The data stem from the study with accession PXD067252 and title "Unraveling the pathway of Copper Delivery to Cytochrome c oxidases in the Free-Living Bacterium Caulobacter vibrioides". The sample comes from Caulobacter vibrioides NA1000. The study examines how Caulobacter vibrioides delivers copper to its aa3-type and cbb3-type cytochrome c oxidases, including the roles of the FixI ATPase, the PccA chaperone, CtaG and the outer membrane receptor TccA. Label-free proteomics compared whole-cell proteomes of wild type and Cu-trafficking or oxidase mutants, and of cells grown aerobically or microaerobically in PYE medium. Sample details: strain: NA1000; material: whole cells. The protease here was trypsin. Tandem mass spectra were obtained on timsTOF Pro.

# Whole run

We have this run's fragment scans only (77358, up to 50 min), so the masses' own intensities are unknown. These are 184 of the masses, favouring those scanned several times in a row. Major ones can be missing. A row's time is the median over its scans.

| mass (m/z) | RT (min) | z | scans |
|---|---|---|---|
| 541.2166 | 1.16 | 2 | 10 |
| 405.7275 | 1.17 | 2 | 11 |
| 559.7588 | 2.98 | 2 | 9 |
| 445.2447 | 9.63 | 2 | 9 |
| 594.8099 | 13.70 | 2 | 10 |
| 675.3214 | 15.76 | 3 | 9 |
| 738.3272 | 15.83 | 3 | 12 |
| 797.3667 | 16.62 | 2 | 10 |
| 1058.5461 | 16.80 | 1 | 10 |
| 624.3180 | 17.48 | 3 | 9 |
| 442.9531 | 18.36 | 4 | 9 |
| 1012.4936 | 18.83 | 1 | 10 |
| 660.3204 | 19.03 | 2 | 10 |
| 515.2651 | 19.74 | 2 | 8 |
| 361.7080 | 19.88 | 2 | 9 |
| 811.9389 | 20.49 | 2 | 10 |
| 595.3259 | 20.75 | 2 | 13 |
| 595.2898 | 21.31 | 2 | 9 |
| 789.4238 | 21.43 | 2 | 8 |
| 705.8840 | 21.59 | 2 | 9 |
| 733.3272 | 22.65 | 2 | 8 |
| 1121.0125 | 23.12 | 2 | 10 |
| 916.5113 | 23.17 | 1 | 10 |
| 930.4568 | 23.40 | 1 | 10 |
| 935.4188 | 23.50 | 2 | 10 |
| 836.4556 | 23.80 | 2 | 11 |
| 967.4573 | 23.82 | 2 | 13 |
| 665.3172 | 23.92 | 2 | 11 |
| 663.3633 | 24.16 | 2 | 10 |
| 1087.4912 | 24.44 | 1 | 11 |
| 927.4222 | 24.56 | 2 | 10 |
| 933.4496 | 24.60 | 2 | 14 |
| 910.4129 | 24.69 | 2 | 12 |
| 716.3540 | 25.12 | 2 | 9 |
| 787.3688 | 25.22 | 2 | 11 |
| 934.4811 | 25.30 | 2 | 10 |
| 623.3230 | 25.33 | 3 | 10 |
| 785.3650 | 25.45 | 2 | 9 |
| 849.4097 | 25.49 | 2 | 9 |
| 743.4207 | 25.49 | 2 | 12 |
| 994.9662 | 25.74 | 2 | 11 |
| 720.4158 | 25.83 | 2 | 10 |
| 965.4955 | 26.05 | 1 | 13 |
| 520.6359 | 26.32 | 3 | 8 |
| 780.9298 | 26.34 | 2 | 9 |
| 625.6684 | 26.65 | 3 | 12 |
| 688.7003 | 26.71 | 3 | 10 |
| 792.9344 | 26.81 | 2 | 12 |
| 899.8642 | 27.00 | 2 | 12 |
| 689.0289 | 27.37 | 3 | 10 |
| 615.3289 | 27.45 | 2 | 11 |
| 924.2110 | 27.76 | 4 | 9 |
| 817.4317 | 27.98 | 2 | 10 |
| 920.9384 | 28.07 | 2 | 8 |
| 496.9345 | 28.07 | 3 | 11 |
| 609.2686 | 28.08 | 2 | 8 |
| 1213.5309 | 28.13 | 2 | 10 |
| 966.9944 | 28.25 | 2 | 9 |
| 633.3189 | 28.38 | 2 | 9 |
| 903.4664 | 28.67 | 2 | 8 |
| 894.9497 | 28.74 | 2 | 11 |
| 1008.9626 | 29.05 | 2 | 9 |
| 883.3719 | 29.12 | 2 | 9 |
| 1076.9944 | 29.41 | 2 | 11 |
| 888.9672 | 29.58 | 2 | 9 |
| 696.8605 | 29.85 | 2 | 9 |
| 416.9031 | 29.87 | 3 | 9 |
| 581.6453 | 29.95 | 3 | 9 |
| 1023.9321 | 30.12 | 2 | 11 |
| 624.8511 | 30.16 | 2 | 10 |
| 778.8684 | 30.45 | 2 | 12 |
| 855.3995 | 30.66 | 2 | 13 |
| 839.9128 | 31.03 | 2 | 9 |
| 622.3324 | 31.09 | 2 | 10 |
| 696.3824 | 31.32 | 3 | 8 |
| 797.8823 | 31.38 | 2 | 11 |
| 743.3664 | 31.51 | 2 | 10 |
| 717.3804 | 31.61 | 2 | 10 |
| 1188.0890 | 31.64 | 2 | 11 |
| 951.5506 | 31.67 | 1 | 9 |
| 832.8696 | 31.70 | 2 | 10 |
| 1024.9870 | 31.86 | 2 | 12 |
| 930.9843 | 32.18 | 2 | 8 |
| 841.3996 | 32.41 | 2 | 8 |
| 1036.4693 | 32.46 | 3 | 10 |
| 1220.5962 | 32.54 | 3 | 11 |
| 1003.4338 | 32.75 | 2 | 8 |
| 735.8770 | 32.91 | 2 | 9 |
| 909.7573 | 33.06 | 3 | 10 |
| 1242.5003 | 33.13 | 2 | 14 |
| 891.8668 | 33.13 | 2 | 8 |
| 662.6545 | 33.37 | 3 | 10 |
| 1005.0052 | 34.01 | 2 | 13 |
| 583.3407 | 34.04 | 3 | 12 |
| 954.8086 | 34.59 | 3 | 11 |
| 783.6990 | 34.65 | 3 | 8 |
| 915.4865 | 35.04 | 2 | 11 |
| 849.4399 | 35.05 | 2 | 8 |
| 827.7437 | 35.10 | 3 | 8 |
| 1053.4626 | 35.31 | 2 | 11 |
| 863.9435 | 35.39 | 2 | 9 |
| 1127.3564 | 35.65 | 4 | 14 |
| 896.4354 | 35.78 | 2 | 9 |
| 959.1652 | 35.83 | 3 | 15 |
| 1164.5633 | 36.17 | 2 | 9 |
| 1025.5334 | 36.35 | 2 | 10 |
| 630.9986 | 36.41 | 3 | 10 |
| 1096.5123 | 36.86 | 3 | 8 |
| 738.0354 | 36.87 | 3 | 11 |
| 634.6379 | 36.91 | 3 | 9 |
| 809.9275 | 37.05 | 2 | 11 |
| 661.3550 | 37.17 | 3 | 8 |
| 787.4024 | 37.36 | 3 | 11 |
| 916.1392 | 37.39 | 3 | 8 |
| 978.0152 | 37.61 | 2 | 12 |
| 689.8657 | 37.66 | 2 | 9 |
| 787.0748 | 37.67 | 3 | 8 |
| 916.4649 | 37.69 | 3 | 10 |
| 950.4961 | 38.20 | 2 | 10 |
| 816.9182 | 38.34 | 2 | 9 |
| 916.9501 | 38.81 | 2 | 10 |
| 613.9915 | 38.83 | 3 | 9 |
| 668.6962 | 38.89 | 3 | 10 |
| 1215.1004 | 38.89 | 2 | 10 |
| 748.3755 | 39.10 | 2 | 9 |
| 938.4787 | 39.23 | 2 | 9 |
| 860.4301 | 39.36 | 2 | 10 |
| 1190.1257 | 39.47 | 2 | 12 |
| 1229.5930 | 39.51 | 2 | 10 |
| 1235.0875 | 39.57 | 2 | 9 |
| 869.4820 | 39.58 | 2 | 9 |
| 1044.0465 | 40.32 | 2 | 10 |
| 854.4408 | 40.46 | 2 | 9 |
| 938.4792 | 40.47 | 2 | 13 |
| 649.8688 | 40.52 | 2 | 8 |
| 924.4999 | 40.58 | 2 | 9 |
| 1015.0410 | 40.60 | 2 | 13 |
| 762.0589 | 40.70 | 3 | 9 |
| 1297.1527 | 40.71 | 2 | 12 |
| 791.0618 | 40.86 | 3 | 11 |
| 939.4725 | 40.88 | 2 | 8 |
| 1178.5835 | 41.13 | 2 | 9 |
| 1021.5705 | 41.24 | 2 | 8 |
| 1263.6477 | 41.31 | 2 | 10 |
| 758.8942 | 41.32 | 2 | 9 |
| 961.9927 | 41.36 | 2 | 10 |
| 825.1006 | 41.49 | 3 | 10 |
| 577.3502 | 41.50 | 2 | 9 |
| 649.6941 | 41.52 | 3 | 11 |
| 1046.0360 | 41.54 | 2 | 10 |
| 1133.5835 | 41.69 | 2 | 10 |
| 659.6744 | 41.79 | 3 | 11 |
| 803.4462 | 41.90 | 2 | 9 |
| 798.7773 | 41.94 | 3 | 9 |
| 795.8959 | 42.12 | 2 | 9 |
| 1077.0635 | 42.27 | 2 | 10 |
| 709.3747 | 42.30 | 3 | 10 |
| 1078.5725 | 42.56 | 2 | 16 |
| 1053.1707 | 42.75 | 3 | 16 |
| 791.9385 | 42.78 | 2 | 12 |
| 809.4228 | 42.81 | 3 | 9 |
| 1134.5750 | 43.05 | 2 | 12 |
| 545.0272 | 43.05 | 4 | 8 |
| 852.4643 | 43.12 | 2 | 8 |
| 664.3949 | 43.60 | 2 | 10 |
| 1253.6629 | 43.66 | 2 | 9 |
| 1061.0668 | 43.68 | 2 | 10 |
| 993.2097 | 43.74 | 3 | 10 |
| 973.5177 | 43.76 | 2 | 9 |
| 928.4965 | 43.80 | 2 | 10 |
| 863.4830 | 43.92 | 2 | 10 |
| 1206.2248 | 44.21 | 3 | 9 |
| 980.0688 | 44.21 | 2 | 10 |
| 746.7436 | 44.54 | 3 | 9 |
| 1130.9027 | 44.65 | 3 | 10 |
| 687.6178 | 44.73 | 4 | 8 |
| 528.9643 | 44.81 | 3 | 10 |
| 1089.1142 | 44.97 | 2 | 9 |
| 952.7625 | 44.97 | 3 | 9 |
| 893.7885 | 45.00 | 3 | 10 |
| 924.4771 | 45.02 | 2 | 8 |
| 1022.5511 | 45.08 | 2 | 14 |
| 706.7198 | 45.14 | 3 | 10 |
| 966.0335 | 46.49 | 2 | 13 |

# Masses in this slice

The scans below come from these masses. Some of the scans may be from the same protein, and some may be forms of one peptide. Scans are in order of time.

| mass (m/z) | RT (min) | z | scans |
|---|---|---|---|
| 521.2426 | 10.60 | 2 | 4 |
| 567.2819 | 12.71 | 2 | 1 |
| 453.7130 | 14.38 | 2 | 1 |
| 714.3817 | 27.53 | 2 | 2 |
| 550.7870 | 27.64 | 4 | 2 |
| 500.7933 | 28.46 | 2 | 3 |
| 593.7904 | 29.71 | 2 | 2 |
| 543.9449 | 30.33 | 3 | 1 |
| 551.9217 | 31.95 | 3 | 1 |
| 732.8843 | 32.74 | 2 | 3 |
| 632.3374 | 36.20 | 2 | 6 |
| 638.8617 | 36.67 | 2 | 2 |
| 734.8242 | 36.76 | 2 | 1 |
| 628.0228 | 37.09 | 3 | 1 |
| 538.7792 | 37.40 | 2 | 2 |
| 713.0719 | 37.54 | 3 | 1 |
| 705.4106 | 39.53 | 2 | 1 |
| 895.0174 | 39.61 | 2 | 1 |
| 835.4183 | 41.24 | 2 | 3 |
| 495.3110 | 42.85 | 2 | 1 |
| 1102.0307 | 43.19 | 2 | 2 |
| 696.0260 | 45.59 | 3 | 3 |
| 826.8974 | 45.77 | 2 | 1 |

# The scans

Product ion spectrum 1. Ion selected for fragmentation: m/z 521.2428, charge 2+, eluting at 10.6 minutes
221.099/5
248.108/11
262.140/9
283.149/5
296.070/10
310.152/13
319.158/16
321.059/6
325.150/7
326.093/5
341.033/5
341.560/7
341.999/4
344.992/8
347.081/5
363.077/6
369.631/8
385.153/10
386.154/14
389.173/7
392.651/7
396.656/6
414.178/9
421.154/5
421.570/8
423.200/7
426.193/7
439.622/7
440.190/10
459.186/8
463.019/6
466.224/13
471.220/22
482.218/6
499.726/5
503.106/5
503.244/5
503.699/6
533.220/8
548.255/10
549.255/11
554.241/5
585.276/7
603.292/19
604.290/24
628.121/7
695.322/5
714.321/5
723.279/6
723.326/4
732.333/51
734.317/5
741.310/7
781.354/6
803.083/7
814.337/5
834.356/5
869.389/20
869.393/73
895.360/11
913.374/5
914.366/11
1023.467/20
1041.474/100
Peak identities:
m/z 262.140: y2
m/z 319.158: y3
m/z 466.224: y4
m/z 603.292: y5
m/z 732.333: y6
m/z 869.389: y7
m/z 310.152: b3
m/z 723.326: b6
m/z 895.360: b8
m/z 585.276: y5-H2O
m/z 714.321: y6-H2O
m/z 426.193: y7-H2O^2+
m/z 695.322: a6
m/z 1041.474: precursor
m/z 414.178: internal-EHF
First choice: TAHEHFGDK (confident)

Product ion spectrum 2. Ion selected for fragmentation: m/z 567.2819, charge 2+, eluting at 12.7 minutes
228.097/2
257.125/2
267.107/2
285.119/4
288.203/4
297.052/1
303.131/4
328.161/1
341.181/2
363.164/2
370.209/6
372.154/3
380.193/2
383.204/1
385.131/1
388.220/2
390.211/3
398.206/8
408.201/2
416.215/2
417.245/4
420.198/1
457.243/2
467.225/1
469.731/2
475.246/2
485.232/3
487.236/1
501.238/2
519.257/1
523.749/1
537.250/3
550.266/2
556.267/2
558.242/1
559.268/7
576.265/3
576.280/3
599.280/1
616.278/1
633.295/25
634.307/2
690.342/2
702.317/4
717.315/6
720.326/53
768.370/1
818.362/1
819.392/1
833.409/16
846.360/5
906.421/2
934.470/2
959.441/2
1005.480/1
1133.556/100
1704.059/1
Peak identities:
m/z 288.203: y2
m/z 417.245: y3
m/z 690.342: y6
m/z 819.392: y7
m/z 906.421: y8
m/z 501.238: b5
m/z 717.315: b7
m/z 846.360: b8
m/z 959.441: b9
m/z 818.362: a8
m/z 1133.556: precursor
First choice: ARSEGTDEIR (probable)
Probably co-isolated: GSGTLSGGESQR (2+), giving b4 303.131, y3 390.211, b5 416.215, y6 633.295, y7 720.326, y8 833.409

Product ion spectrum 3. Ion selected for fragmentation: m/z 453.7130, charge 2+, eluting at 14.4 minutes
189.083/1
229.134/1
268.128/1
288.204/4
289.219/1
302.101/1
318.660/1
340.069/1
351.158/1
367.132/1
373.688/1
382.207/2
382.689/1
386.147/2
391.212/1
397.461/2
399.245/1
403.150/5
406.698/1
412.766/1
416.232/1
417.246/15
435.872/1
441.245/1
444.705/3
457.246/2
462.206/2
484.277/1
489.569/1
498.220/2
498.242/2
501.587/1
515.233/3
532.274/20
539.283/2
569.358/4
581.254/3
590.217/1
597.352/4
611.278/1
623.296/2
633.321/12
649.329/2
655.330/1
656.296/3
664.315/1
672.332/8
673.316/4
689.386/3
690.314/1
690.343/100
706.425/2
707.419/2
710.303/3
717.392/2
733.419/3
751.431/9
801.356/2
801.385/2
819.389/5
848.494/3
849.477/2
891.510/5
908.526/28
Against scan 2, this peptide measures about 227.14 Da lighter. The peaks in common include scan 2's y2, y3, y6 and y7.
Peak identities:
m/z 288.204: y2
m/z 417.246: y3
m/z 532.274: y4
m/z 633.321: y5
m/z 690.343: y6
m/z 819.389: y7
m/z 672.332: y6-H2O
m/z 673.316: y6-NH3
m/z 444.705: precursor-H2O^2+
m/z 403.150: internal-EGTD
First choice: SEGTDEIR (confident)

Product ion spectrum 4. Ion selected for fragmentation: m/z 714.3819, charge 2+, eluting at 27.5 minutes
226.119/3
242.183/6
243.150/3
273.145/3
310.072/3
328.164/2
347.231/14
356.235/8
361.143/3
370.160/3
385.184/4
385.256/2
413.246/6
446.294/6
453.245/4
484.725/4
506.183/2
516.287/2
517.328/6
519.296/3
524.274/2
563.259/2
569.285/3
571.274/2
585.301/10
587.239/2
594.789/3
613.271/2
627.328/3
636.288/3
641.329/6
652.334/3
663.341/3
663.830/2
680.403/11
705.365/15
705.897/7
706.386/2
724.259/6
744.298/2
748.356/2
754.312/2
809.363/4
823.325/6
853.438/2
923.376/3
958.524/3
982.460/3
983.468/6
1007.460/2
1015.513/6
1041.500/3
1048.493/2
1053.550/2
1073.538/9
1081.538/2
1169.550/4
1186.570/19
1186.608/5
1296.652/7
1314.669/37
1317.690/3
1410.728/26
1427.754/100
Peak identities:
m/z 347.231: y3
m/z 446.294: y4
m/z 517.328: y5
m/z 680.403: y6
m/z 1015.513: y9
m/z 1186.570: y11
m/z 1314.669: y12
m/z 242.183: b2
m/z 356.235: b3
m/z 413.246: b4
m/z 585.301: b6
m/z 748.356: b7
m/z 982.460: b9
m/z 1081.538: b10
m/z 641.329: b12^2+
m/z 1169.550: y11-NH3
m/z 1296.652: y12-H2O
m/z 453.245: b5-NH3
m/z 385.256: a4
m/z 705.365: precursor-H2O^2+
m/z 1427.754: precursor
First choice: LKNGGDYYAVSLK (confident)

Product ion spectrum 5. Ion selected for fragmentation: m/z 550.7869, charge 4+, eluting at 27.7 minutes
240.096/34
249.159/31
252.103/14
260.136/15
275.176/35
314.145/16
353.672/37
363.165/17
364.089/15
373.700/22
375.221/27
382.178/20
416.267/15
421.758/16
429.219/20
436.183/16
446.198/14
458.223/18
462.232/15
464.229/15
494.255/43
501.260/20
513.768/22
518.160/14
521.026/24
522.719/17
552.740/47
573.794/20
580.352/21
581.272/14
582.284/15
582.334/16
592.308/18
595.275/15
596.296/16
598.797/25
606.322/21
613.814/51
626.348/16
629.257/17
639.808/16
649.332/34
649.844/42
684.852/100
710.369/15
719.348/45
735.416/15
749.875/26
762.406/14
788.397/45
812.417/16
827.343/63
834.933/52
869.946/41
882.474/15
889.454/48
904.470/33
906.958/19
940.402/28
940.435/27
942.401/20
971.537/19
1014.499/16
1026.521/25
Peak identities:
m/z 889.454: y8
m/z 1026.521: y9
m/z 613.814: y11^2+
m/z 649.332: y12^2+
m/z 869.946: y17^2+
m/z 462.232: b4
m/z 684.852: b14^2+
m/z 249.159: a2
m/z 314.145: internal-QGQ
First choice: YLNAAGIEAASIHGDKTQGQR (probable)

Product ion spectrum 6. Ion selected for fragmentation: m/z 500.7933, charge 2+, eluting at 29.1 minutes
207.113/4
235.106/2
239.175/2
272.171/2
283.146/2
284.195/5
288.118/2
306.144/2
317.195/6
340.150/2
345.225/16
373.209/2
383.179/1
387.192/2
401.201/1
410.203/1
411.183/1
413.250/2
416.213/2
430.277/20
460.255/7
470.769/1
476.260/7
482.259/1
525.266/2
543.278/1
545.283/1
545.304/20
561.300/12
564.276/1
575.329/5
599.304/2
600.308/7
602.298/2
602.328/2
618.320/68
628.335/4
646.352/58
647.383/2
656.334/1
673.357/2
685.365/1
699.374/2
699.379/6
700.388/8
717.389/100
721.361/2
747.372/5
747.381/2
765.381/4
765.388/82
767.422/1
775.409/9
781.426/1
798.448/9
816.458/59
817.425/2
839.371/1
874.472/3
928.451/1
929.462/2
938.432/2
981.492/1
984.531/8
Peak identities:
m/z 317.195: y3
m/z 430.277: y4
m/z 545.304: y5
m/z 646.352: y6
m/z 717.389: y7
m/z 816.458: y8
m/z 284.195: b3
m/z 413.250: y4-NH3
m/z 699.379: y7-H2O
m/z 798.448: y8-H2O
m/z 288.118: internal-ATD
m/z 401.201: internal-ATDI
First choice: ALVATDIAAR (confident)
Probably co-isolated: AYFGTDGIR (2+), giving b2 235.106, y3 345.225, y4 460.255, y5 561.300, y6 618.320, y7 765.388, y8 928.451

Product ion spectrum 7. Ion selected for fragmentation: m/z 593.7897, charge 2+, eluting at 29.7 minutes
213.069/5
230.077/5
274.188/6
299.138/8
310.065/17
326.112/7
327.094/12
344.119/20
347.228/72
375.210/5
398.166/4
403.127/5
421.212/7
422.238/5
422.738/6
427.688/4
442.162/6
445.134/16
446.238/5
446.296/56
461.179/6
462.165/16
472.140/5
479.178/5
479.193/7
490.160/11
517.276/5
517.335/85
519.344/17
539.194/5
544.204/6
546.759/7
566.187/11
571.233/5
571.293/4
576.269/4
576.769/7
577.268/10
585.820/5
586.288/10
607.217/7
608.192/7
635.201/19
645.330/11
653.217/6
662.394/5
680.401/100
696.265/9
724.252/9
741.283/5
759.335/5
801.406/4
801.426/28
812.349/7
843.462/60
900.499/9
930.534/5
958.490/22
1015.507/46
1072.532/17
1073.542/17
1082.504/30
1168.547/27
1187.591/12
Compared with scan 4, the neutral mass is about 241.18 Da lighter. The peaks in common include that scan's y3, y4, y5, y6 and y9. Shifted by that mass: scan 4's b6 to 344.119 (b4 here), b9 to 741.283 (b7 here).
Peak identities:
m/z 347.228: y3
m/z 446.296: y4
m/z 517.335: y5
m/z 680.401: y6
m/z 843.462: y7
m/z 422.238: y7^2+
m/z 958.490: y8
m/z 1015.507: y9
m/z 1072.532: y10
m/z 344.119: b4
m/z 741.283: b7
m/z 662.394: y6-H2O
m/z 326.112: b4-H2O
m/z 327.094: b4-NH3
m/z 490.160: b5-NH3
m/z 653.217: b6-NH3
m/z 724.252: b7-NH3
m/z 230.077: internal-GGD
m/z 421.212: internal-YAVS
m/z 442.162: internal-DYY
m/z 1073.542: y10 isotope
First choice: NGGDYYAVSLK (confident)

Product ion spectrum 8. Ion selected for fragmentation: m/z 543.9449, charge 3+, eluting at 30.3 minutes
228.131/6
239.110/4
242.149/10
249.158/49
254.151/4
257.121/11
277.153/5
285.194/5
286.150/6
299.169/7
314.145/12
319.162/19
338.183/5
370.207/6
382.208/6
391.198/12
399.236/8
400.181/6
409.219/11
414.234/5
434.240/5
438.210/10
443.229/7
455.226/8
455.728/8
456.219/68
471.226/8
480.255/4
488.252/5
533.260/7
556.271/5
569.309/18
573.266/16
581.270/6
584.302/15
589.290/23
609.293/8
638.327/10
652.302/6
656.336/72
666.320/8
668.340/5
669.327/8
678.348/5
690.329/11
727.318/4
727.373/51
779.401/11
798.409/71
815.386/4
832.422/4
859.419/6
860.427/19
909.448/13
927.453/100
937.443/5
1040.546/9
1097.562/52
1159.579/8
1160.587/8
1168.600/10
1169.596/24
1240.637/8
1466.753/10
Peak identities:
m/z 319.162: y3
m/z 456.219: y4
m/z 569.309: y5
m/z 656.336: y6
m/z 727.373: y7
m/z 798.409: y8
m/z 927.453: y9
m/z 1040.546: y10
m/z 1097.562: y11
m/z 1168.600: y12
m/z 1466.753: y15
m/z 277.153: b2
m/z 391.198: b3
m/z 832.422: b8
m/z 438.210: y4-H2O
m/z 638.327: y6-H2O
m/z 909.448: y9-H2O
m/z 455.226: y9-H2O^2+
m/z 668.340: y14-H2O^2+
m/z 573.266: b6-NH3
m/z 815.386: b8-NH3
m/z 249.158: a2
m/z 242.149: internal-AGI
m/z 299.169: internal-LNA
m/z 314.145: internal-NAAG
m/z 338.183: internal-SIH
m/z 370.207: internal-LNAA
m/z 409.219: internal-ASIH
m/z 455.728: y9-H2O^2+ isotope
First choice: YLNAAGIEAASIHGDK (confident)

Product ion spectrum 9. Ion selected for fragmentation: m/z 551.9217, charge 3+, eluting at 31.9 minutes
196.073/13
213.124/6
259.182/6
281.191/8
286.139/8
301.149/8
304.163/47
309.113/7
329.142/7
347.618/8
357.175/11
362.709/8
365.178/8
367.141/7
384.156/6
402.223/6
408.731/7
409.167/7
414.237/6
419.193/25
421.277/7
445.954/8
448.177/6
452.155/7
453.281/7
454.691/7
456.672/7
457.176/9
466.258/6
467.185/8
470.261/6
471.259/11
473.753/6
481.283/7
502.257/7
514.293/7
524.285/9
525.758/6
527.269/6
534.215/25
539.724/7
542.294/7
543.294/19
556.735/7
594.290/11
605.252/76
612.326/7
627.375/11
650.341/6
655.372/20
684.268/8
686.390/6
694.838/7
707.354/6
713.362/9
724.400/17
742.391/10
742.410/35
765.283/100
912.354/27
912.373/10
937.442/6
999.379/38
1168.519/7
Peak identities:
m/z 304.163: y2
m/z 419.193: y3
m/z 534.215: y4
m/z 605.252: y5
m/z 765.283: y6
m/z 912.354: y7
m/z 456.672: y7^2+
m/z 999.379: y8
m/z 556.735: y9^2+
m/z 301.149: b3
m/z 471.259: b5
m/z 542.294: b6
m/z 655.372: b7
m/z 742.410: b8
m/z 524.285: b6-H2O
m/z 724.400: b8-H2O
m/z 362.709: b8-H2O^2+
m/z 286.139: internal-DGI
m/z 357.175: internal-DGIA
m/z 414.237: internal-KDGI
First choice: GKDGIAISFC(cam)ADDER (confident)

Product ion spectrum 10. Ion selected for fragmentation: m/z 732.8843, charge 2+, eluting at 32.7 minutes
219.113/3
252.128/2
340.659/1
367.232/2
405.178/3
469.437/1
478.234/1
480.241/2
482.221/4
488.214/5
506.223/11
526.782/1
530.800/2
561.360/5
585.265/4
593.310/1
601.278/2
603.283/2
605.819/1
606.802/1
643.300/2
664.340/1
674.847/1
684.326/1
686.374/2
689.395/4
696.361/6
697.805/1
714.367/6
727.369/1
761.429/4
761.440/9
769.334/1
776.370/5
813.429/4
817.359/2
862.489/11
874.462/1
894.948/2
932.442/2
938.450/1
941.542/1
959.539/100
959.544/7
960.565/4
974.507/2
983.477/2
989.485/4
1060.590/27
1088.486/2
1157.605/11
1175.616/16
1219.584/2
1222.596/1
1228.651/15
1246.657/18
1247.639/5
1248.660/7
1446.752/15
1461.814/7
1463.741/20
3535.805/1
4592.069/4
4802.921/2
Peak identities:
m/z 561.360: y5
m/z 761.440: y7
m/z 862.489: y8
m/z 959.539: y9
m/z 1060.590: y10
m/z 530.800: y10^2+
m/z 1175.616: y11
m/z 1246.657: y12
m/z 219.113: b2
m/z 405.178: b4
m/z 506.223: b5
m/z 603.283: b6
m/z 1219.584: b12
m/z 1157.605: y11-H2O
m/z 1228.651: y12-H2O
m/z 488.214: b5-H2O
m/z 585.265: b6-H2O
m/z 1088.486: b11-H2O
First choice: AFADTPTAETTLVK (confident)

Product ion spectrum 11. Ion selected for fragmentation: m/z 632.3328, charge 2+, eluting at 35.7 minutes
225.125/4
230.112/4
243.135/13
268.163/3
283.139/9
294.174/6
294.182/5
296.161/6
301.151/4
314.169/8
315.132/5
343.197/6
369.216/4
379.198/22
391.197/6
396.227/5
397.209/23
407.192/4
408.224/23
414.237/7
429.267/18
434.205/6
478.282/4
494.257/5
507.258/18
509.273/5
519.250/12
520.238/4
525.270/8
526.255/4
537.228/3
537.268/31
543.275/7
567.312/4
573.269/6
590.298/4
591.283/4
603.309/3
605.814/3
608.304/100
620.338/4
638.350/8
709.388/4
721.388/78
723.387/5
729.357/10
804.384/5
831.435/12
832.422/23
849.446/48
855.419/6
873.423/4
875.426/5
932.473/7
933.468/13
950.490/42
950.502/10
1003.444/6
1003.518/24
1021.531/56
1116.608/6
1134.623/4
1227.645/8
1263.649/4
Peak identities:
m/z 294.182: y2
m/z 408.224: y3
m/z 537.268: y4
m/z 608.304: y5
m/z 721.388: y6
m/z 849.446: y7
m/z 950.490: y8
m/z 1021.531: y9
m/z 1134.623: y10
m/z 243.135: b2
m/z 314.169: b3
m/z 543.275: b5
m/z 391.197: y3-NH3
m/z 519.250: y4-H2O
m/z 520.238: y4-NH3
m/z 590.298: y5-H2O
m/z 591.283: y5-NH3
m/z 831.435: y7-H2O
m/z 832.422: y7-NH3
m/z 932.473: y8-H2O
m/z 933.468: y8-NH3
m/z 1003.518: y9-H2O
m/z 1116.608: y10-H2O
m/z 225.125: b2-H2O
m/z 296.161: b3-H2O
m/z 397.209: b4-H2O
m/z 525.270: b5-H2O
m/z 526.255: b5-NH3
m/z 638.350: b6-H2O
m/z 709.388: b7-H2O
m/z 1263.649: precursor
m/z 230.112: internal-TQ
m/z 283.139: internal-ATQ-H2O
m/z 301.151: internal-ATQ
m/z 315.132: internal-AEN
m/z 343.197: internal-TQI
m/z 414.237: internal-LATQ
First choice: ELATQIAENFK (confident)

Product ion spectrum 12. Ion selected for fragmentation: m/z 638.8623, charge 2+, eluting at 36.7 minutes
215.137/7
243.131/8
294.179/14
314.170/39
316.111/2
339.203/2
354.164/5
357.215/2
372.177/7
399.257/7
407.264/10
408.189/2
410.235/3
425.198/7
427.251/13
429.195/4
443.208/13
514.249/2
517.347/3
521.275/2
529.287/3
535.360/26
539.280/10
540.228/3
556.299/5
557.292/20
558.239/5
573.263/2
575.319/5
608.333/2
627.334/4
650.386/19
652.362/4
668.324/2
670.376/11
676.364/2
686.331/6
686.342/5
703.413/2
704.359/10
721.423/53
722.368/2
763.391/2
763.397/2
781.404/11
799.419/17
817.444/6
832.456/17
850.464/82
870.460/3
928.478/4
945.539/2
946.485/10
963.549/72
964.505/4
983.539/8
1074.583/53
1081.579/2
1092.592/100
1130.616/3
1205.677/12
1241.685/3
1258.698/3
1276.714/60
Peak identities:
m/z 294.179: y2
m/z 407.264: y3
m/z 535.360: y4
m/z 650.386: y5
m/z 721.423: y6
m/z 850.464: y7
m/z 963.549: y8
m/z 1092.592: y9
m/z 1205.677: y10
m/z 314.170: b3
m/z 427.251: b4
m/z 556.299: b5
m/z 627.334: b6
m/z 870.460: b8
m/z 983.539: b9
m/z 1130.616: b10
m/z 517.347: y4-H2O
m/z 703.413: y6-H2O
m/z 832.456: y7-H2O
m/z 945.539: y8-H2O
m/z 1074.583: y9-H2O
m/z 557.292: b10-NH3^2+
m/z 399.257: a4
m/z 1276.714: precursor
m/z 316.111: internal-EAD
m/z 354.164: internal-EIE-H2O
m/z 357.215: internal-DKL
m/z 372.177: internal-EIE
m/z 429.195: internal-IEAD
First choice: AIEIEADKLFK (confident)

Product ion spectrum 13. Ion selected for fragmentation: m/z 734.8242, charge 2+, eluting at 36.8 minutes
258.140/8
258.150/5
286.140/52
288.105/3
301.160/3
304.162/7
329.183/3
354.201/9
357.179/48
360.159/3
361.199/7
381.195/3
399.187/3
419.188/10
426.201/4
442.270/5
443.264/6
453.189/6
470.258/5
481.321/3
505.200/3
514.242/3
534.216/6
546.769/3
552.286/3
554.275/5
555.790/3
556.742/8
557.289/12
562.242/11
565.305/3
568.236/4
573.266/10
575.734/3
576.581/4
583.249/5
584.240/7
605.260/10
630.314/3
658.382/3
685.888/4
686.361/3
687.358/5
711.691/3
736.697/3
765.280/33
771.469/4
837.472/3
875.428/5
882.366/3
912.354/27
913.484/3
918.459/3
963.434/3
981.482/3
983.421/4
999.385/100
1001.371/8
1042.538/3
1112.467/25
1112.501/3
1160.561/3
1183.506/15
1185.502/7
Compared with scan 9, this peptide measures about 185.11 Da lighter. The peaks in common include scan 9's y2, y3, y4, y5, y6, y7, y8 and y9^2+. Shifted by that mass: that scan's b6 to 357.179 (b4 here), b7 to 470.258 (b5 here), b8 to 557.289 (b6 here).
Peak identities:
m/z 304.162: y2
m/z 419.188: y3
m/z 534.216: y4
m/z 605.260: y5
m/z 765.280: y6
m/z 912.354: y7
m/z 999.385: y8
m/z 1112.467: y9
m/z 556.742: y9^2+
m/z 1183.506: y10
m/z 286.140: b3
m/z 357.179: b4
m/z 470.258: b5
m/z 557.289: b6
m/z 583.249: y10-H2O^2+
m/z 329.183: a4
m/z 442.270: a5
First choice: DGIAISFC(cam)ADDER (confident)

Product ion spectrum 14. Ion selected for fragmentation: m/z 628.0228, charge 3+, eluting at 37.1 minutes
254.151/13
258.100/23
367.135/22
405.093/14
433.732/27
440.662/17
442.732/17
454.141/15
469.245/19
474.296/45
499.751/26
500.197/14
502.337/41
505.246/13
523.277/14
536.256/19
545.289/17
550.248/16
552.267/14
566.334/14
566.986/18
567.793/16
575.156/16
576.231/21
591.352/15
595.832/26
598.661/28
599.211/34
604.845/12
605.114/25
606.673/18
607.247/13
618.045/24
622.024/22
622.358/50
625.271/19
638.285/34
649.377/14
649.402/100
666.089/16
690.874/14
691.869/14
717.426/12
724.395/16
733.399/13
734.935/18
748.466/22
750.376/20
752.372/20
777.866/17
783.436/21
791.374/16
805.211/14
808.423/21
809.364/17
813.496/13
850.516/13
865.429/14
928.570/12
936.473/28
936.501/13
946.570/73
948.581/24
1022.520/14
Peak identities:
m/z 502.337: y4
m/z 649.402: y5
m/z 748.466: y6
m/z 946.570: y8
m/z 734.935: y13^2+
m/z 638.285: b6
m/z 936.501: b9
m/z 567.793: b11^2+
m/z 690.874: b13^2+
m/z 928.570: y8-H2O
m/z 783.436: y14-NH3^2+
m/z 791.374: b8-NH3
m/z 622.024: precursor-H2O^3+
m/z 622.358: precursor-NH3^3+
m/z 367.135: internal-DNH
First choice: ALDNHSIGKPTVFTLIR (probable)

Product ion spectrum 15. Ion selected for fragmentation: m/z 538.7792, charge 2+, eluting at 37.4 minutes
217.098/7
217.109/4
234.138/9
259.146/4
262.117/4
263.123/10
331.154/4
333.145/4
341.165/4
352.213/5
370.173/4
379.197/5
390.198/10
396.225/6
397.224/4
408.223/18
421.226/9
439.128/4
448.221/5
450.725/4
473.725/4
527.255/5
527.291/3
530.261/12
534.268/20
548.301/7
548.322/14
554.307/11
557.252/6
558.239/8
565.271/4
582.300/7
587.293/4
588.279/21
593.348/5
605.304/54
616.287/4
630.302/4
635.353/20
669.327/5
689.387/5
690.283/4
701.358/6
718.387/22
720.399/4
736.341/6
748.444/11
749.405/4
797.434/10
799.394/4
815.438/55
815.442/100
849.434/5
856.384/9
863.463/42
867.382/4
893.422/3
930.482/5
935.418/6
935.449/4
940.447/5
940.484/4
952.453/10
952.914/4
Peak identities:
m/z 534.268: y4
m/z 605.304: y5
m/z 718.387: y6
m/z 815.442: y7
m/z 408.223: y7^2+
m/z 262.117: b2
m/z 587.293: y5-H2O
m/z 588.279: y5-NH3
m/z 701.358: y6-NH3
m/z 797.434: y7-H2O
m/z 341.165: b3-H2O
m/z 530.261: precursor-NH3^2+
m/z 396.225: internal-NPLA
m/z 582.300: internal-PLANW
First choice: FNPLANWSK (confident)

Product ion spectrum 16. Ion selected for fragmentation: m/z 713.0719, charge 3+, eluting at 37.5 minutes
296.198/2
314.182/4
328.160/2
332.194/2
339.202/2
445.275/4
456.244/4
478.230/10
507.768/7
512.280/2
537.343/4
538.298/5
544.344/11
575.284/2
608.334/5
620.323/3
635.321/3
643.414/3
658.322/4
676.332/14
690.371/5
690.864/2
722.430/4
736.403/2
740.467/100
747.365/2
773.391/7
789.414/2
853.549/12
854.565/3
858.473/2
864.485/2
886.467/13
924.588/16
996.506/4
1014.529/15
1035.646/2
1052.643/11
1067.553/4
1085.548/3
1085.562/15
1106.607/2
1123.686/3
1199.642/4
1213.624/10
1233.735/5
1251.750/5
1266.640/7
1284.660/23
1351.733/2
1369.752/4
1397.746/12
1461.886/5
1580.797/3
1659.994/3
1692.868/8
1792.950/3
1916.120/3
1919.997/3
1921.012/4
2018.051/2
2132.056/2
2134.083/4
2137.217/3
Peak identities:
m/z 332.194: y3
m/z 445.275: y4
m/z 544.344: y5
m/z 643.414: y6
m/z 740.467: y7
m/z 853.549: y8
m/z 924.588: y9
m/z 1052.643: y10
m/z 1123.686: y11
m/z 1251.750: y12
m/z 1461.886: y14
m/z 1659.994: y16
m/z 478.230: b4
m/z 575.284: b5
m/z 676.332: b6
m/z 773.391: b7
m/z 886.467: b8
m/z 1014.529: b9
m/z 507.768: b9^2+
m/z 1085.562: b10
m/z 1213.624: b11
m/z 1284.660: b12
m/z 1397.746: b13
m/z 314.182: y3-H2O
m/z 658.322: b6-H2O
m/z 996.506: b9-H2O
m/z 1067.553: b10-H2O
m/z 1266.640: b12-H2O
m/z 690.371: b13-H2O^2+
m/z 690.864: b13-NH3^2+
m/z 858.473: a8
m/z 1369.752: a13
m/z 2137.217: precursor
m/z 296.198: internal-PVV
m/z 328.160: internal-QAQ
m/z 339.202: internal-PIQ
m/z 456.244: internal-KEPT
m/z 537.343: internal-PVVLQ
m/z 538.298: internal-PIQAQ
First choice: GYKEPTPIQAQAIPVVLQGK (confident)

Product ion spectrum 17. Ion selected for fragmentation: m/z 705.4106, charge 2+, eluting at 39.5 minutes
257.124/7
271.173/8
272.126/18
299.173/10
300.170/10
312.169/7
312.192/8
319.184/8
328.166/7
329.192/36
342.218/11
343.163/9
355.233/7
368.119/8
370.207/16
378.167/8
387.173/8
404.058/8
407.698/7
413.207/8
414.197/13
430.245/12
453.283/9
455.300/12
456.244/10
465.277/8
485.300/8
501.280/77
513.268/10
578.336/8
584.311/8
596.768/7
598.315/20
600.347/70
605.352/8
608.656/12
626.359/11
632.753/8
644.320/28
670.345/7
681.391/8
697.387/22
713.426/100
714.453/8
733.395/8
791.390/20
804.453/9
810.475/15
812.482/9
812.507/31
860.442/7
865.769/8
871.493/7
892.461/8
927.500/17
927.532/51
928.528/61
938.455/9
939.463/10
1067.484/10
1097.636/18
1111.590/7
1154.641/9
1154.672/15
Peak identities:
m/z 329.192: y3
m/z 430.245: y4
m/z 501.280: y5
m/z 600.347: y6
m/z 713.426: y7
m/z 812.507: y8
m/z 927.532: y9
m/z 1097.636: y11
m/z 1154.641: y12
m/z 370.207: b5
m/z 598.315: b7
m/z 697.387: b8
m/z 810.475: b9
m/z 312.169: y3-NH3
m/z 413.207: y4-NH3
m/z 465.277: b6-H2O
m/z 299.173: internal-LAGG
m/z 343.163: internal-GGID
First choice: ALAGGIDVLVATPGR (confident)

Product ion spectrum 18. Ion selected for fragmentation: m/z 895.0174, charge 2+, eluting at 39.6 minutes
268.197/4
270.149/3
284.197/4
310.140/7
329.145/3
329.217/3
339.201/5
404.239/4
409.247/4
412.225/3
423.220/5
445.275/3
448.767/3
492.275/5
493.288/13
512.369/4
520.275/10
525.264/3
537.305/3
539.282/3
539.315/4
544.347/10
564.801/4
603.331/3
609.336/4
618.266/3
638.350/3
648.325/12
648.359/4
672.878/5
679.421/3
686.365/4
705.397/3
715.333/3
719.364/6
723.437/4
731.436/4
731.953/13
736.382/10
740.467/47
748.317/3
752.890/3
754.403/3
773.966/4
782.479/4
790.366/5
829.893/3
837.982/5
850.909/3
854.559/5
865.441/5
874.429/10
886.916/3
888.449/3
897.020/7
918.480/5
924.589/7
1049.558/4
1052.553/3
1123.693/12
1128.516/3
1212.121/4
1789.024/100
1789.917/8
Against scan 16, the neutral mass is about 348.17 Da lighter. Recurring here: scan 16's y4, y5, y7, y9 and y11. Moved by the same mass: scan 16's b11 to 865.441 (b8 here), b13 to 1049.558 (b10 here).
Peak identities:
m/z 445.275: y4
m/z 544.347: y5
m/z 740.467: y7
m/z 924.589: y9
m/z 1123.693: y11
m/z 731.436: y14^2+
m/z 865.441: b8
m/z 1049.558: b10
m/z 723.437: y7-NH3
m/z 310.140: b3-H2O
m/z 520.275: b5-H2O
m/z 648.325: b6-H2O
m/z 719.364: b7-H2O
m/z 918.480: b9-H2O
m/z 1789.024: precursor
m/z 339.201: internal-PIQ
m/z 409.247: internal-PTPI
m/z 537.305: internal-PTPIQ
m/z 609.336: internal-PIQAQA
First choice: EPTPIQAQAIPVVLQGK (probable)

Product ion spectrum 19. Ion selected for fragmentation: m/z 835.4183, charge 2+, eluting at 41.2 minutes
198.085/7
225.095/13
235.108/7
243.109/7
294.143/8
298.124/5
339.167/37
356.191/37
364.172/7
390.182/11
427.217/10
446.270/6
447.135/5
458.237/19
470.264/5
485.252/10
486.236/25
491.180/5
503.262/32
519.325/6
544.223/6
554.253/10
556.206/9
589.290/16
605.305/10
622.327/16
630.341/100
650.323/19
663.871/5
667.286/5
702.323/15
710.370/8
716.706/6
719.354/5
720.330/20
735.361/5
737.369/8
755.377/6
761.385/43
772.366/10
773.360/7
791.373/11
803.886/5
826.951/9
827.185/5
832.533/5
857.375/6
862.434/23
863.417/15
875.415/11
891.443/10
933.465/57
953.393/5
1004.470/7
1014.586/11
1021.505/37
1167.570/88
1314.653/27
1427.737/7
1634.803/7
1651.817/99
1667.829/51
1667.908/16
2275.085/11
Peak identities:
m/z 446.270: y4
m/z 630.341: y6
m/z 761.385: y7
m/z 862.434: y8
m/z 933.465: y9
m/z 1167.570: y11
m/z 1314.653: y12
m/z 1427.737: y13
m/z 243.109: b2
m/z 356.191: b3
m/z 503.262: b4
m/z 650.323: b5
m/z 737.369: b6
m/z 458.237: y9-H2O^2+
m/z 225.095: b2-H2O
m/z 339.167: b3-NH3
m/z 485.252: b4-H2O
m/z 486.236: b4-NH3
m/z 719.354: b6-H2O
m/z 720.330: b6-NH3
m/z 791.373: b7-NH3
m/z 891.443: b8-H2O
m/z 235.108: internal-FS
m/z 427.217: internal-PSEI
First choice: QNLFFSATMPSEIGK (confident)

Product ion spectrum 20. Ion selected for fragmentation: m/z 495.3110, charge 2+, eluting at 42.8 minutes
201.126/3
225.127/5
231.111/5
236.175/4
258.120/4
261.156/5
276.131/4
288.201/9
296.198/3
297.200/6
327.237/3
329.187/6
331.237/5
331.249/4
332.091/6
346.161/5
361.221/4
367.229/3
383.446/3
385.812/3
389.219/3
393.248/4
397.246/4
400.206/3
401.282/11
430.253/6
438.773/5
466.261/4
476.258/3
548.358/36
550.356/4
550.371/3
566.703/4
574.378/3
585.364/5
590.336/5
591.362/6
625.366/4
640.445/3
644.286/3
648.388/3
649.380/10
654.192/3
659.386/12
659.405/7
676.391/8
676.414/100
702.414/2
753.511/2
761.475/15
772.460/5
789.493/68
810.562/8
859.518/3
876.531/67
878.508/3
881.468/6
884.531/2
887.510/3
Peak identities:
m/z 288.201: y2
m/z 401.282: y3
m/z 548.358: y4
m/z 676.414: y5
m/z 789.493: y6
m/z 876.531: y7
m/z 438.773: y7^2+
m/z 201.126: b2
m/z 702.414: b6
m/z 659.386: y5-NH3
m/z 772.460: y6-NH3
m/z 859.518: y7-NH3
m/z 430.253: y7-NH3^2+
m/z 296.198: b3-H2O
m/z 389.219: internal-LQF
First choice: ISLQFLIR (confident)

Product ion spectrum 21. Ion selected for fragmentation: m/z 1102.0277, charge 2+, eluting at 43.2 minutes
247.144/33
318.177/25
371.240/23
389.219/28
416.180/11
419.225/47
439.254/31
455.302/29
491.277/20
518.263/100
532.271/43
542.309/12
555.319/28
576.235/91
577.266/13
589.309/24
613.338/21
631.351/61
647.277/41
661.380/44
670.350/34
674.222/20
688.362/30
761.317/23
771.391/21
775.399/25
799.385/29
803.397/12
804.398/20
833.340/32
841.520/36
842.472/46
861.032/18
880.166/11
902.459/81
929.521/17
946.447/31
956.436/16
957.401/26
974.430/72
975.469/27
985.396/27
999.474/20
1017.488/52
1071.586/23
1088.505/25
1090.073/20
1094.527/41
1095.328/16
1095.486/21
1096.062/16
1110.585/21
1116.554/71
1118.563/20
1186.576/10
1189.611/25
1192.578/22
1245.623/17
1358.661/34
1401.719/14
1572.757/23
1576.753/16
Peak identities:
m/z 576.235: y5
m/z 647.277: y6
m/z 761.317: y7
m/z 974.430: y9
m/z 1186.576: y11
m/z 318.177: b3
m/z 389.219: b4
m/z 518.263: b5
m/z 631.351: b6
m/z 688.362: b7
m/z 803.397: b8
m/z 902.459: b9
m/z 1017.488: b10
m/z 1116.554: b11
m/z 956.436: y9-H2O
m/z 957.401: y9-NH3
m/z 613.338: b6-H2O
m/z 670.350: b7-H2O
m/z 999.474: b10-H2O
m/z 775.399: a8
m/z 247.144: internal-VF
First choice: AVFAEIGDVDVLVNNAGNDDR (probable)

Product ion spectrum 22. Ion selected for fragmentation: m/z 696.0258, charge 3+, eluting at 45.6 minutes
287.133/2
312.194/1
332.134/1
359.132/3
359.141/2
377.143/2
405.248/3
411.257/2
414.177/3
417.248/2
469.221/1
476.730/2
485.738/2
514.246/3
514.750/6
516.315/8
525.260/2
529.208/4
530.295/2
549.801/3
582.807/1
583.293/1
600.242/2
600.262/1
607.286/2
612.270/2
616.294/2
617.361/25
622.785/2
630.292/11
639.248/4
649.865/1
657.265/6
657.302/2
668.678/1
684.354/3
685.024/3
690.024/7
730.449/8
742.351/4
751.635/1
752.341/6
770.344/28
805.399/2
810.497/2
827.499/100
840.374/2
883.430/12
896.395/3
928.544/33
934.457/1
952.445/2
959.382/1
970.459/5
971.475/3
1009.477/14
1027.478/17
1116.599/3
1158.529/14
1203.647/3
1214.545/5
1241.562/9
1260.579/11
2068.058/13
Peak identities:
m/z 417.248: y3
m/z 516.315: y4
m/z 617.361: y5
m/z 730.449: y6
m/z 827.499: y7
m/z 928.544: y8
m/z 530.295: y9^2+
m/z 1116.599: y10
m/z 1203.647: y11
m/z 414.177: b3
m/z 529.208: b4
m/z 600.242: b5
m/z 657.265: b6
m/z 770.344: b7
m/z 883.430: b8
m/z 970.459: b9
m/z 485.738: b9^2+
m/z 1027.478: b10
m/z 514.246: b10^2+
m/z 1158.529: b11
m/z 630.292: b12^2+
m/z 287.133: y2-NH3
m/z 405.248: y7-H2O^2+
m/z 549.801: y10-H2O^2+
m/z 649.865: y12-H2O^2+
m/z 639.248: b6-H2O
m/z 752.341: b7-H2O
m/z 952.445: b9-H2O
m/z 476.730: b9-H2O^2+
m/z 1009.477: b10-H2O
m/z 1241.562: b12-H2O
m/z 742.351: a7
m/z 690.024: precursor-H2O^3+
m/z 312.194: internal-TPL
m/z 411.257: internal-PLTV
First choice: EFHDAGLLSGMTPLTVLER (confident)

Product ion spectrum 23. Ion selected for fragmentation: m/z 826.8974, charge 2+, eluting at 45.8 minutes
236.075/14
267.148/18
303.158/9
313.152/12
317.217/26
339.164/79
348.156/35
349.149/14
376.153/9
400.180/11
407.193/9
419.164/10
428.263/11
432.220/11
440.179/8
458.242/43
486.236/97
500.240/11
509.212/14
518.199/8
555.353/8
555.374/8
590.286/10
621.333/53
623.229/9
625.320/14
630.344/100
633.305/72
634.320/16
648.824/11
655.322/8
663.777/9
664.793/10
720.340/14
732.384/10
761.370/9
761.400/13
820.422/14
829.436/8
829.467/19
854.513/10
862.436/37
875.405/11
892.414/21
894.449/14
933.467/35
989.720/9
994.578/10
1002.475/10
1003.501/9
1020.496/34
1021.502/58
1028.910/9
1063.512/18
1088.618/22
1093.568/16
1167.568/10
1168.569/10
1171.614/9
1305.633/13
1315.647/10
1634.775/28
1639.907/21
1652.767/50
Compared with scan 19, the neutral mass is about 17.04 Da lighter. Recurring here: scan 19's y6, y7, y8, y9 and y11. Moved by the same mass: that scan's b6 to 720.340.
Peak identities:
m/z 317.217: y3
m/z 630.344: y6
m/z 761.400: y7
m/z 862.436: y8
m/z 933.467: y9
m/z 1020.496: y10
m/z 1167.568: y11
m/z 339.164: b3
m/z 486.236: b4
m/z 633.305: b5
m/z 720.340: b6
m/z 892.414: b8
m/z 458.242: y9-H2O^2+
m/z 1002.475: y10-H2O
m/z 648.824: y12-H2O^2+
m/z 875.405: b8-NH3
m/z 407.193: internal-FSAT
m/z 1168.569: y11 isotope
First choice: (pyro)-QNLFFSATMPSEIGK (probable)

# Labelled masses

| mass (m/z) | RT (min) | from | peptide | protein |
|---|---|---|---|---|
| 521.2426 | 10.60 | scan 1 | TAHEHFGDK | cysH |
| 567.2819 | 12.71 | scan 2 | ARSEGTDEIR | TetR-family transcriptional regulator (A0A0H3C9Q1) |
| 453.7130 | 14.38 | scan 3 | SEGTDEIR | TetR-family transcriptional regulator (A0A0H3C9Q1) |
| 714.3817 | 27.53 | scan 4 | LKNGGDYYAVSLK | Conserved hypothetical cytosolic protein (A0A0H3C6K4) |
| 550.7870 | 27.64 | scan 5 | YLNAAGIEAASIHGDKTQGQR | DEAD-box ATP-dependent RNA helicase RhpA (A0A0H3C5T6) |
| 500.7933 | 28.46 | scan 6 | ALVATDIAAR | DEAD-box ATP-dependent RNA helicase RhpA (A0A0H3C5T6) |
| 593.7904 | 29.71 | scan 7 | NGGDYYAVSLK | Conserved hypothetical cytosolic protein (A0A0H3C6K4) |
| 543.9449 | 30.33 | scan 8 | YLNAAGIEAASIHGDK | DEAD-box ATP-dependent RNA helicase RhpA (A0A0H3C5T6) |
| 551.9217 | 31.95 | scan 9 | GKDGIAISFC(cam)ADDER | DEAD-box ATP-dependent RNA helicase RhpA (A0A0H3C5T6) |
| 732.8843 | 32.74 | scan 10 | AFADTPTAETTLVK | Conserved hypothetical cytosolic protein (A0A0H3C6K4) |
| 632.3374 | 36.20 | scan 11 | ELATQIAENFK | DEAD-box ATP-dependent RNA helicase RhpA (A0A0H3C5T6) |
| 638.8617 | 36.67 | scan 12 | AIEIEADKLFK | Conserved hypothetical cytosolic protein (A0A0H3C6K4) |
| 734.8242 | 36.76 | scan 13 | DGIAISFC(cam)ADDER | DEAD-box ATP-dependent RNA helicase RhpA (A0A0H3C5T6) |
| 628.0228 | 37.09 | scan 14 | ALDNHSIGKPTVFTLIR | DegQ-family trypsin-like serine prototease (A0A0H3C5F5) |
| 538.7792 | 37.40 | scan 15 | FNPLANWSK | cysH |
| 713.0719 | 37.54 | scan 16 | GYKEPTPIQAQAIPVVLQGK | DEAD-box ATP-dependent RNA helicase RhpA (A0A0H3C5T6) |
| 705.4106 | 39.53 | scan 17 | ALAGGIDVLVATPGR | DEAD-box ATP-dependent RNA helicase RhpA (A0A0H3C5T6) |
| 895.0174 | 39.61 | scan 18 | EPTPIQAQAIPVVLQGK | DEAD-box ATP-dependent RNA helicase RhpA (A0A0H3C5T6) |
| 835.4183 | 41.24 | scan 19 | QNLFFSATMPSEIGK | DEAD-box ATP-dependent RNA helicase RhpA (A0A0H3C5T6) |
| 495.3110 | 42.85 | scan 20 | ISLQFLIR | TetR-family transcriptional regulator (A0A0H3C9Q1) |
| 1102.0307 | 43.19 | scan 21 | AVFAEIGDVDVLVNNAGNDDR | xylB |
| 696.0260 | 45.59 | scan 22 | EFHDAGLLSGMTPLTVLER | Conserved hypothetical cytosolic protein (A0A0H3C6K4) |
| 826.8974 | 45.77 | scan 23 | (pyro)-QNLFFSATMPSEIGK | DEAD-box ATP-dependent RNA helicase RhpA (A0A0H3C5T6) |

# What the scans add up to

- Scans 1 and 15: 2 peptides of Adenosine 5'-phosphosulfate reductase (cysH, A0A0H3C7B1). These scans cover residues 32-40 and 168-176 of its 244 residues.
- Scans 2, 3 and 20: 3 peptides of TetR-family transcriptional regulator (CCNA_02161, A0A0H3C9Q1). These scans cover residues 124-141 of its 222 residues.
- Scans 4, 7, 10, 12 and 22: 5 peptides of Conserved hypothetical cytosolic protein (CCNA_01139, A0A0H3C6K4). These scans cover residues 211-224, 278-290, 312-322 and 576-594 of its 607 residues.
- Scans 5, 6, 8, 9, 11, 13, 16, 17, 18, 19 and 23: 10 peptides of DEAD-box ATP-dependent RNA helicase RhpA (CCNA_00878, A0A0H3C5T6). These scans cover residues 21-40, 86-96, 121-135, 182-196, 264-284, 298-307 and 340-354 of its 476 residues.